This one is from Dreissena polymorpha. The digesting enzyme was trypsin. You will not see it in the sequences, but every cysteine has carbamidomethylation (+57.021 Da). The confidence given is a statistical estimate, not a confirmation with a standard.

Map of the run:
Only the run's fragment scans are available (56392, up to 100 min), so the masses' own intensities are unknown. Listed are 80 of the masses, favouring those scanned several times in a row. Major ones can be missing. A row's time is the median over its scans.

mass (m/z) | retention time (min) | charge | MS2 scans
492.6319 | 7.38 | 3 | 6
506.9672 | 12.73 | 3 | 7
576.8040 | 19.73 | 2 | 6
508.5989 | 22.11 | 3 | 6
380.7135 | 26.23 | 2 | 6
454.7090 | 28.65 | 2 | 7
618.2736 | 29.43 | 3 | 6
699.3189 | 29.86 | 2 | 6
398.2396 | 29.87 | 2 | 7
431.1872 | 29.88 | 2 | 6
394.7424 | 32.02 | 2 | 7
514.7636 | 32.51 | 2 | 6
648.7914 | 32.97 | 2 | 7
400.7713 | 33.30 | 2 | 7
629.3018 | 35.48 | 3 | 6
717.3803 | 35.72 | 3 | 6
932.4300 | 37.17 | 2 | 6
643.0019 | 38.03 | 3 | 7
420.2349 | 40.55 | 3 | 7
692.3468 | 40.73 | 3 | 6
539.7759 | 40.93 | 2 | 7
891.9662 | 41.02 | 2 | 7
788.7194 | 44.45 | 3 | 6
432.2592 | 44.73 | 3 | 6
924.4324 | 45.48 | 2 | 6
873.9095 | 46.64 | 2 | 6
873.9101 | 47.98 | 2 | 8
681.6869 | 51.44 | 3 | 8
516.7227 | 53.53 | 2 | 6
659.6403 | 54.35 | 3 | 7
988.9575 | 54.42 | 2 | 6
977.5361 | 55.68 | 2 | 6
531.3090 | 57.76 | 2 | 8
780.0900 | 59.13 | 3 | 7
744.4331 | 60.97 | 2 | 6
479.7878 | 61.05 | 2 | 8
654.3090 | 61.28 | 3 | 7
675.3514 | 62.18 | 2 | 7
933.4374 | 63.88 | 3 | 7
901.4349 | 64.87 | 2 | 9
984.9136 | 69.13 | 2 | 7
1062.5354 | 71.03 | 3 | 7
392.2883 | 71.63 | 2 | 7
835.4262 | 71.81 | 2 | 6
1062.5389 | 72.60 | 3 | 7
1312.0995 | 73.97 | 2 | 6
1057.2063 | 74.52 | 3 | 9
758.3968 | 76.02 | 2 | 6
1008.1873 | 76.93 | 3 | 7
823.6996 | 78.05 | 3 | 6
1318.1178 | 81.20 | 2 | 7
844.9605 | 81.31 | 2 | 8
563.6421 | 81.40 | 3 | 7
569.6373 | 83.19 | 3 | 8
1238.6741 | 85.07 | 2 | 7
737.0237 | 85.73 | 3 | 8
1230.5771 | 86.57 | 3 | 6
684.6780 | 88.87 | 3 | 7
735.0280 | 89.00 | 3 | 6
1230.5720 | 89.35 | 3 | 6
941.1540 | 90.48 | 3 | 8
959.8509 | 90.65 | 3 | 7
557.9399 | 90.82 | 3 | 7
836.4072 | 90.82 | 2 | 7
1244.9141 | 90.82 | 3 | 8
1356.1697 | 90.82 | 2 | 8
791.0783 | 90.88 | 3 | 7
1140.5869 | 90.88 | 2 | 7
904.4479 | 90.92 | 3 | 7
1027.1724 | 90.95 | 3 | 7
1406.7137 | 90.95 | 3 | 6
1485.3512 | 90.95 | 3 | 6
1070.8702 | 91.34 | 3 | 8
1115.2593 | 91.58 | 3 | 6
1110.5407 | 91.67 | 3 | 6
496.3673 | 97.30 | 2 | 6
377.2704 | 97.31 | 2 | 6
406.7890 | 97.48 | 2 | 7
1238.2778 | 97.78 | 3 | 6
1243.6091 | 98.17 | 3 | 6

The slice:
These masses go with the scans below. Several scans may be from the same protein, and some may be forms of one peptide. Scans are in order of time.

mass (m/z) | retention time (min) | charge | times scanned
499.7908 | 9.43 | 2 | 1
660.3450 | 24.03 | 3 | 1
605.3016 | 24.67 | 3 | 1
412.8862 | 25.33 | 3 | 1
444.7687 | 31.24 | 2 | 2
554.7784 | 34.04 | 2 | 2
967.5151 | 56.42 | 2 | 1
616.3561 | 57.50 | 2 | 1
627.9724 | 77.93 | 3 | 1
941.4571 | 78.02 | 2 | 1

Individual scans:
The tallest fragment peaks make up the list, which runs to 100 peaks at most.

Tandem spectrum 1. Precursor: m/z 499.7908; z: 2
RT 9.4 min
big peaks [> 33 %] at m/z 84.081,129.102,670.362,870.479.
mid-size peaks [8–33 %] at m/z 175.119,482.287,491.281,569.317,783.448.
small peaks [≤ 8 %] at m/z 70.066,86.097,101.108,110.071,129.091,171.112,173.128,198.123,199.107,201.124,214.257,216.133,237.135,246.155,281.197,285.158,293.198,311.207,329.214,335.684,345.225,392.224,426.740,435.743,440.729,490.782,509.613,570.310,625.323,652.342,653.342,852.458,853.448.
Peptide call: KSITSHVAR, probability 99%
Source protein: Dyp-type peroxidase C-terminal domain-containing protein (DPMN_065845, A0A9D4BSD4)
Assigned peaks: 175.119 y1 | 246.155 y2 | 345.225 y3 | 482.287 y4 | 569.317 y5 | 285.158 y5^2+ | 670.362 y6 | 335.684 y6^2+ | 783.448 y7 | 392.224 y7^2+ | 870.479 y8 | 435.743 y8^2+ | 216.133 b2 | 329.214 b3 | 652.342 y6-H2O | 653.342 y6-NH3 | 852.458 y8-H2O | 853.448 y8-NH3 | 426.740 y8-H2O^2+ | 198.123 b2-H2O | 199.107 b2-NH3 | 311.207 b3-H2O | 101.108 a1 | 490.782 prec-H2O^2+ | 491.281 prec-NH3^2+ | 171.112 int(VA) | 173.128 int(SI-CO) | 201.124 int(SI) | 237.135 int(HV) | 84.081 K-NH3 immonium | 86.097 L/I immonium | 110.071 H immonium

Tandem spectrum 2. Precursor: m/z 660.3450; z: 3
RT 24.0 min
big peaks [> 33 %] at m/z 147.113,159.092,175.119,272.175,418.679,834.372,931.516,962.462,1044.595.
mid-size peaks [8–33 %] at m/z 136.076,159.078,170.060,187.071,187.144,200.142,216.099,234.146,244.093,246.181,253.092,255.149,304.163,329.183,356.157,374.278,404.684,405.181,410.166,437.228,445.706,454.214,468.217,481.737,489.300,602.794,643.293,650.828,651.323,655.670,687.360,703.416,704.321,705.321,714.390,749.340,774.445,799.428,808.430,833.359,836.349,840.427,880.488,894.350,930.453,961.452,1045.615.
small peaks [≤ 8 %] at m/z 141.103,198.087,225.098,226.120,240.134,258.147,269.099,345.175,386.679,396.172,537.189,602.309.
Peptide call: WIHDM(ox)HVIANEKDKVK, probability 99%
Source protein: Dyp-type peroxidase C-terminal domain-containing protein (DPMN_065845, A0A9D4BSD4)
Assigned peaks: 147.113 y1 | 246.181 y2 | 374.278 y3 | 489.300 y4 | 931.516 y8 | 1044.595 y9 | 714.390 y12^2+ | 840.427 y14^2+ | 437.228 b3 | 836.349 b6 | 418.679 b6^2+ | 468.217 b7^2+ | 808.430 y14-CH4SO^2+ | 272.175 a2 | 537.189 int(HDM(ox)H) | 159.092 W immonium

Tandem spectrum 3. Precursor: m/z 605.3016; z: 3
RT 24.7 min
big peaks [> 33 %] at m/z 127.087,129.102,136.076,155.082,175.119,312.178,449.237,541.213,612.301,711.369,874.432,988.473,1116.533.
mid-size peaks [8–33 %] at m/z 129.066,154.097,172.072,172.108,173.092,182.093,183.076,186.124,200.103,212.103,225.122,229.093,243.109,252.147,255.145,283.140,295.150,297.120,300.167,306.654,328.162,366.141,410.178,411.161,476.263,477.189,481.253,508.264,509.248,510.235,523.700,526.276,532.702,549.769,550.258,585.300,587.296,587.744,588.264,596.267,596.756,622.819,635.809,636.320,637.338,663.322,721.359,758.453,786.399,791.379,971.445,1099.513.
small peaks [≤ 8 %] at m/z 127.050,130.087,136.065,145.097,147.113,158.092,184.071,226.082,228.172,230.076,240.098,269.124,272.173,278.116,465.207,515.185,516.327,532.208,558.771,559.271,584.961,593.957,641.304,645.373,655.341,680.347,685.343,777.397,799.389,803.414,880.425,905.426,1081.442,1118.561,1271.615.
Peptide call: QAGGNVK(carb)QNYVYHHR, probability 90%
Source protein: Dyp-type peroxidase C-terminal domain-containing protein (DPMN_065845, A0A9D4BSD4)
Assigned peaks: 175.119 y1 | 312.178 y2 | 449.237 y3 | 225.122 y3^2+ | 612.301 y4 | 306.654 y4^2+ | 711.369 y5 | 874.432 y6 | 988.473 y7 | 1116.533 y8 | 558.771 y8^2+ | 200.103 b2 | 158.092 y1-NH3 | 295.150 y2-NH3 | 971.445 y7-NH3 | 1099.513 y8-NH3 | 550.258 y8-NH3^2+ | 635.809 y9-NH3^2+ | 685.343 y10-NH3^2+ | 799.389 y13-NH3^2+ | 182.093 b2-H2O | 183.076 b2-NH3 | 240.098 b3-NH3 | 297.120 b4-NH3 | 410.178 b5-H2O | 411.161 b5-NH3 | 509.248 b6-H2O | 510.235 b6-NH3 | 680.347 b7-H2O | 172.108 a2 | 129.066 int(AG) | 172.072 int(GN) | 229.093 int(GGN) | 243.109 int(QN) | 272.173 int(K(carb)Q-CO) | 278.116 int(NY) | 300.167 int(K(carb)Q) | 328.162 int(GGNV) | 136.076 Y immonium | 559.271 y8^2+ M+1

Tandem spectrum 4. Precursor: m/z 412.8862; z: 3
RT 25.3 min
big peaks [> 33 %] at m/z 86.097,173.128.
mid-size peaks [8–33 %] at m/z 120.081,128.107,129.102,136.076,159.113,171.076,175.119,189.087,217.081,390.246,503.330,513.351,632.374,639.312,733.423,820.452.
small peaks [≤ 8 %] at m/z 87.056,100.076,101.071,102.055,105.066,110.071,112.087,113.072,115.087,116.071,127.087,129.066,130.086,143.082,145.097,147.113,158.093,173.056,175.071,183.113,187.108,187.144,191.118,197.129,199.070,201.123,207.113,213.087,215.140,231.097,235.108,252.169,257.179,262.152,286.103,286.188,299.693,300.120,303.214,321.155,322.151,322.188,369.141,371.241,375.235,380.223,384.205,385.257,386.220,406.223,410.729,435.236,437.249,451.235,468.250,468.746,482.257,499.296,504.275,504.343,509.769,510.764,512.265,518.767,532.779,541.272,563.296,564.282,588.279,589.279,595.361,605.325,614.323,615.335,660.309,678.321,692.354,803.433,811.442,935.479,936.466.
Peptide call: SITDSTELSRK, probability 99%
Source protein: Dyp-type peroxidase C-terminal domain-containing protein (DPMN_065845, A0A9D4BSD4)
Assigned peaks: 147.113 y1 | 303.214 y2 | 390.246 y3 | 503.330 y4 | 252.169 y4^2+ | 632.374 y5 | 733.423 y6 | 820.452 y7 | 410.729 y7^2+ | 935.479 y8 | 518.767 y9^2+ | 201.123 b2 | 129.102 y1-H2O | 130.086 y1-NH3 | 286.188 y2-NH3 | 803.433 y7-NH3 | 183.113 b2-H2O | 173.128 a2 | 171.076 int(ST-H2O) | 187.144 int(IT-CO) | 189.087 int(ST) | 197.129 int(IT-H2O) | 199.070 int(TD-H2O) | 213.087 int(TE-H2O) | 215.140 int(IT) | 217.081 int(TD) | 231.097 int(TE) | 86.097 L/I immonium | 102.055 E immonium | 112.087 R-NH3 immonium

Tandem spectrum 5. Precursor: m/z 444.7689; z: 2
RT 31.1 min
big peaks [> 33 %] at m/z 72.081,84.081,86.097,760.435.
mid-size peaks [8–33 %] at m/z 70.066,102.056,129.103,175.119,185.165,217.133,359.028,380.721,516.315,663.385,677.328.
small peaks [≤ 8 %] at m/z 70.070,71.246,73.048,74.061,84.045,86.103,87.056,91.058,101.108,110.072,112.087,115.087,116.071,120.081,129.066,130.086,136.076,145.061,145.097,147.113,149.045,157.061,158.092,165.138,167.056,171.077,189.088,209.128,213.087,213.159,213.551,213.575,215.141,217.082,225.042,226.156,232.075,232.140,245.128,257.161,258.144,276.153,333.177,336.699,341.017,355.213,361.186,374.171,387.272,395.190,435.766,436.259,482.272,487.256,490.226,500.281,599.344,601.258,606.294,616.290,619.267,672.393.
Peptide call: KPFEIVR, probability 99%
Source protein: Dyp-type peroxidase C-terminal domain-containing protein (DPMN_065845, A0A9D4BSD4)
Assigned peaks: 175.119 y1 | 387.272 y3 | 516.315 y4 | 663.385 y5 | 760.435 y6 | 380.721 y6^2+ | 226.156 b2 | 158.092 y1-NH3 | 257.161 y2-NH3 | 209.128 b2-NH3 | 355.213 b3-H2O | 101.108 a1 | 435.766 prec-H2O^2+ | 436.259 prec-NH3^2+ | 185.165 int(IV-CO) | 213.159 int(IV) | 217.133 int(PF-CO) | 245.128 int(PF) | 374.171 int(PFE) | 487.256 int(PFEI) | 70.066 P immonium | 72.081 V immonium | 84.045 E-H2O immonium | 84.081 K-NH3 immonium | 86.097 L/I immonium | 102.056 E immonium | 112.087 R-NH3 immonium | 120.081 F immonium

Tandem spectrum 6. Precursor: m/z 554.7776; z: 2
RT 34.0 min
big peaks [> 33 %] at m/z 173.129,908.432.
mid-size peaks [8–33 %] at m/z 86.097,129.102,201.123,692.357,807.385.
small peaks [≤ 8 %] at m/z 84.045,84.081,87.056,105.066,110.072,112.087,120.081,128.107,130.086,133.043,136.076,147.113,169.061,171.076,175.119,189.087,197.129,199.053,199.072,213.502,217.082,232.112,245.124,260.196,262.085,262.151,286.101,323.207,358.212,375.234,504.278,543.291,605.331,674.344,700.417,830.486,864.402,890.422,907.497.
Relative to scan 4, this peptide measures about 128.10 Da lighter. The peaks in common include that scan's b2. Moved by the same mass: scan 4's y2 to 175.119 (y1 here), y3 to 262.151 (y2 here), y4 to 375.234 (y3 here), y5 to 504.278 (y4 here), y6 to 605.331 (y5 here).
Peptide call: SITDSTELSR, probability 99%
Source protein: Dyp-type peroxidase C-terminal domain-containing protein (DPMN_065845, A0A9D4BSD4)
Assigned peaks: 175.119 y1 | 262.151 y2 | 375.234 y3 | 504.278 y4 | 605.331 y5 | 692.357 y6 | 807.385 y7 | 908.432 y8 | 201.123 b2 | 245.124 y2-NH3 | 358.212 y3-NH3 | 674.344 y6-H2O | 890.422 y8-H2O | 173.129 a2 | 171.076 int(ST-H2O) | 189.087 int(ST) | 199.072 int(TD-H2O) | 217.082 int(TD) | 84.045 E-H2O immonium | 86.097 L/I immonium | 112.087 R-NH3 immonium

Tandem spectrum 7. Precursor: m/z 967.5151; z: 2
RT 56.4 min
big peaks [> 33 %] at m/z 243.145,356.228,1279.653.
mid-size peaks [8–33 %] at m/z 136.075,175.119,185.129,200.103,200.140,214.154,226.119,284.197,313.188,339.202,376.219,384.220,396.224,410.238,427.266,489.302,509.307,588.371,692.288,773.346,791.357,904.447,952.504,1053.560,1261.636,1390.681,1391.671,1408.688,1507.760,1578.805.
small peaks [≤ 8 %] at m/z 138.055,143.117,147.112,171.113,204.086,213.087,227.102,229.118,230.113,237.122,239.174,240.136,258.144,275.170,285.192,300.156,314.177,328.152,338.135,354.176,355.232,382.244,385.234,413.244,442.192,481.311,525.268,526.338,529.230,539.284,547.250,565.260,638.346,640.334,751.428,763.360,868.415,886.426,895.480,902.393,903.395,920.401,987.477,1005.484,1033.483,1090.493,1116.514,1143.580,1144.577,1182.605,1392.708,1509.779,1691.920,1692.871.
Peptide call: AK(carb)IAVEPETGGSYVITQK, probability 90%
Source protein: Dyp-type peroxidase C-terminal domain-containing protein (DPMN_065845, A0A9D4BSD4)
Assigned peaks: 147.112 y1 | 275.170 y2 | 376.219 y3 | 489.302 y4 | 588.371 y5 | 751.428 y6 | 895.480 y8 | 952.504 y9 | 1053.560 y10 | 1182.605 y11 | 1279.653 y12 | 640.334 y12^2+ | 1408.688 y13 | 1507.760 y14 | 1578.805 y15 | 243.145 b2 | 356.228 b3 | 427.266 b4 | 526.338 b5 | 258.144 y2-NH3 | 1261.636 y12-H2O | 1390.681 y13-H2O | 1391.671 y13-NH3 | 226.119 b2-NH3 | 339.202 b3-NH3 | 410.238 b4-NH3 | 509.307 b5-NH3 | 638.346 b6-NH3 | 143.117 int(AV-CO) | 171.113 int(AV) | 185.129 int(IA) | 227.102 int(EP) | 229.118 int(VE) | 230.113 int(TQ) | 284.197 int(IAV) | 285.192 int(K(carb)I) | 300.156 int(AVE) | 328.152 int(PET) | 442.192 int(PETGG) | 136.075 Y immonium

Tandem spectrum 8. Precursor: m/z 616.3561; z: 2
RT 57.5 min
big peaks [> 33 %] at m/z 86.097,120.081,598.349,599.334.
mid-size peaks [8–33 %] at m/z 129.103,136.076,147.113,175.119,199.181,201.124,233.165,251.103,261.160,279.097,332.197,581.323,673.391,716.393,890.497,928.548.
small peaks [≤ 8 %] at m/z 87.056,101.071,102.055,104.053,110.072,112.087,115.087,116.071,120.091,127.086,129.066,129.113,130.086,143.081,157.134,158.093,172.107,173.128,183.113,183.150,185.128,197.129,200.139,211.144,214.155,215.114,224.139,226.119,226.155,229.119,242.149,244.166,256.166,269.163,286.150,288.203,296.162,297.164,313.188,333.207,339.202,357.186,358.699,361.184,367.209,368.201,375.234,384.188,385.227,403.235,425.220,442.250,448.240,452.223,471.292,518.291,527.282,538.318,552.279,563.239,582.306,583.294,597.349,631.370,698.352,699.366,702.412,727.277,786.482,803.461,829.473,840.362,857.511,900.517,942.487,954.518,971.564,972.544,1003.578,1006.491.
Peptide call: FLAALPK(carb)DSVK, probability 90%
Source protein: Dyp-type peroxidase C-terminal domain-containing protein (DPMN_065845, A0A9D4BSD4)
Assigned peaks: 147.113 y1 | 333.207 y3 | 448.240 y4 | 716.393 y6 | 358.699 y6^2+ | 829.473 y7 | 900.517 y8 | 971.564 y9 | 261.160 b2 | 332.197 b3 | 403.235 b4 | 129.103 y1-H2O | 130.086 y1-NH3 | 699.366 y6-NH3 | 442.250 y8-NH3^2+ | 954.518 y9-NH3 | 385.227 b4-H2O | 233.165 a2 | 256.166 int(LAA) | 384.188 int(PK(carb)D) | 86.097 L/I immonium | 120.081 F immonium

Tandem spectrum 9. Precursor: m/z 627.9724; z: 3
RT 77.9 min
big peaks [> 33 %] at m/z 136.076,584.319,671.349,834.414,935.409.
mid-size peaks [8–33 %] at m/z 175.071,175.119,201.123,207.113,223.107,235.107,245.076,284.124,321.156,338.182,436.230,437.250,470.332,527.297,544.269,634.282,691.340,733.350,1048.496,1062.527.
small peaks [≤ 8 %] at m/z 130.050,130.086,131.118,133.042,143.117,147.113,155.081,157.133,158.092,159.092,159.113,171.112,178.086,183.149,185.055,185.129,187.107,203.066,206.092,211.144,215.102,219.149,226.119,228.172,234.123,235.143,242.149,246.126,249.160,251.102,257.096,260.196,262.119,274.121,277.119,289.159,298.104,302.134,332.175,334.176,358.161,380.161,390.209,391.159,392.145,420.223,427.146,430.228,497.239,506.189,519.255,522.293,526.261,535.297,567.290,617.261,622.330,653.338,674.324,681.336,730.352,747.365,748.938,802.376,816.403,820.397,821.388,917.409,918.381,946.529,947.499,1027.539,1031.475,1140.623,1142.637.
Peptide call: DSVKNFEDIYSFVYR, probability 99%
Source protein: Dyp-type peroxidase C-terminal domain-containing protein (DPMN_065845, A0A9D4BSD4)
Assigned peaks: 175.119 y1 | 338.182 y2 | 437.250 y3 | 584.319 y4 | 671.349 y5 | 834.414 y6 | 947.499 y7 | 1062.527 y8 | 203.066 b2 | 302.134 b3 | 430.228 b4 | 544.269 b5 | 691.340 b6 | 935.409 b8 | 1048.496 b9 | 158.092 y1-NH3 | 321.156 y2-NH3 | 420.223 y3-NH3 | 567.290 y4-NH3 | 653.338 y5-H2O | 816.403 y6-H2O | 185.055 b2-H2O | 284.124 b3-H2O | 526.261 b5-H2O | 802.376 b7-H2O | 918.381 b8-NH3 | 1031.475 b9-NH3 | 175.071 a2 | 159.113 int(SV-CO) | 187.107 int(SV) | 207.113 int(SF-CO) | 223.107 int(YS-CO) | 228.172 int(VK) | 234.123 int(NF-CO) | 235.107 int(SF) | 245.076 int(ED) | 251.102 int(YS) | 262.119 int(NF) | 277.119 int(FE) | 334.176 int(SFV) | 358.161 int(EDI) | 391.159 int(NFE) | 392.145 int(FED) | 497.239 int(YSFV) | 506.189 int(NFED) | 519.255 int(KNFE) | 136.076 Y immonium

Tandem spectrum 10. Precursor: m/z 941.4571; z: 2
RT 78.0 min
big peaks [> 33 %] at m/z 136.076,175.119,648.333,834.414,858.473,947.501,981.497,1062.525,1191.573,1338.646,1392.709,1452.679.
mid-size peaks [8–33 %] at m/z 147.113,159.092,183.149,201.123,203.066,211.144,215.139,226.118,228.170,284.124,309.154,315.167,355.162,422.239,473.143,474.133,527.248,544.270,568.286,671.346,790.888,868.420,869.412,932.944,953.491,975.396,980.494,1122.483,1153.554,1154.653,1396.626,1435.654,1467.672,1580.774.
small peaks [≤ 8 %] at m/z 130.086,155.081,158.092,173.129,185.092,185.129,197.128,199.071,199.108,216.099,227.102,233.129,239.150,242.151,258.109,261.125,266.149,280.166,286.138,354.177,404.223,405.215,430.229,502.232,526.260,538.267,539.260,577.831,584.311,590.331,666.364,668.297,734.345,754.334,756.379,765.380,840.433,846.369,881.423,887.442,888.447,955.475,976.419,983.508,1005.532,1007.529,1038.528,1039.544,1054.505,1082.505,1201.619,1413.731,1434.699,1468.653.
Same neutral mass as scan 9, in a different charge state and at about the same time. Shared peaks include that scan's b4, b5, y1, y4, y5, y6, y7 and y8.
Peptide call: DSVKNFEDIYSFVYR, probability 99%
Source protein: Dyp-type peroxidase C-terminal domain-containing protein (DPMN_065845, A0A9D4BSD4)
Assigned peaks: 175.119 y1 | 584.311 y4 | 671.346 y5 | 834.414 y6 | 947.501 y7 | 1062.525 y8 | 1191.573 y9 | 1338.646 y10 | 1452.679 y11 | 1580.774 y12 | 790.888 y12^2+ | 840.433 y13^2+ | 203.066 b2 | 430.229 b4 | 544.270 b5 | 158.092 y1-NH3 | 1435.654 y11-NH3 | 284.124 b3-H2O | 526.260 b5-H2O | 527.248 b5-NH3 | 932.944 prec-NH3^2+ | 228.170 int(VK) | 136.076 Y immonium

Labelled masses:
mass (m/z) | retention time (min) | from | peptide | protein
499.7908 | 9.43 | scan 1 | KSITSHVAR | Dyp-type peroxidase C-terminal domain-containing protein (A0A9D4BSD4)
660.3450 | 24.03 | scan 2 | WIHDM(ox)HVIANEKDKVK | Dyp-type peroxidase C-terminal domain-containing protein (A0A9D4BSD4)
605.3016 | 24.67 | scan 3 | QAGGNVK(carb)QNYVYHHR | Dyp-type peroxidase C-terminal domain-containing protein (A0A9D4BSD4)
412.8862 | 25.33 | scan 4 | SITDSTELSRK | Dyp-type peroxidase C-terminal domain-containing protein (A0A9D4BSD4)
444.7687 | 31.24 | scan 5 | KPFEIVR | Dyp-type peroxidase C-terminal domain-containing protein (A0A9D4BSD4)
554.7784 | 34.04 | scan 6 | SITDSTELSR | Dyp-type peroxidase C-terminal domain-containing protein (A0A9D4BSD4)
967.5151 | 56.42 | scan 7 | AK(carb)IAVEPETGGSYVITQK | Dyp-type peroxidase C-terminal domain-containing protein (A0A9D4BSD4)
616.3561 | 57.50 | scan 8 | FLAALPK(carb)DSVK | Dyp-type peroxidase C-terminal domain-containing protein (A0A9D4BSD4)
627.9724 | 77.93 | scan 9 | DSVKNFEDIYSFVYR | Dyp-type peroxidase C-terminal domain-containing protein (A0A9D4BSD4)
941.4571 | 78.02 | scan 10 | DSVKNFEDIYSFVYR | Dyp-type peroxidase C-terminal domain-containing protein (A0A9D4BSD4)

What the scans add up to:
- Scans 1, 2, 3, 4, 5, 6, 7, 8, 9 and 10: 9 peptides of Dyp-type peroxidase C-terminal domain-containing protein (DPMN_065845, A0A9D4BSD4). These scans cover residues 149-163, 196-217, 239-272, 279-297 and 308-314 of its 384 residues.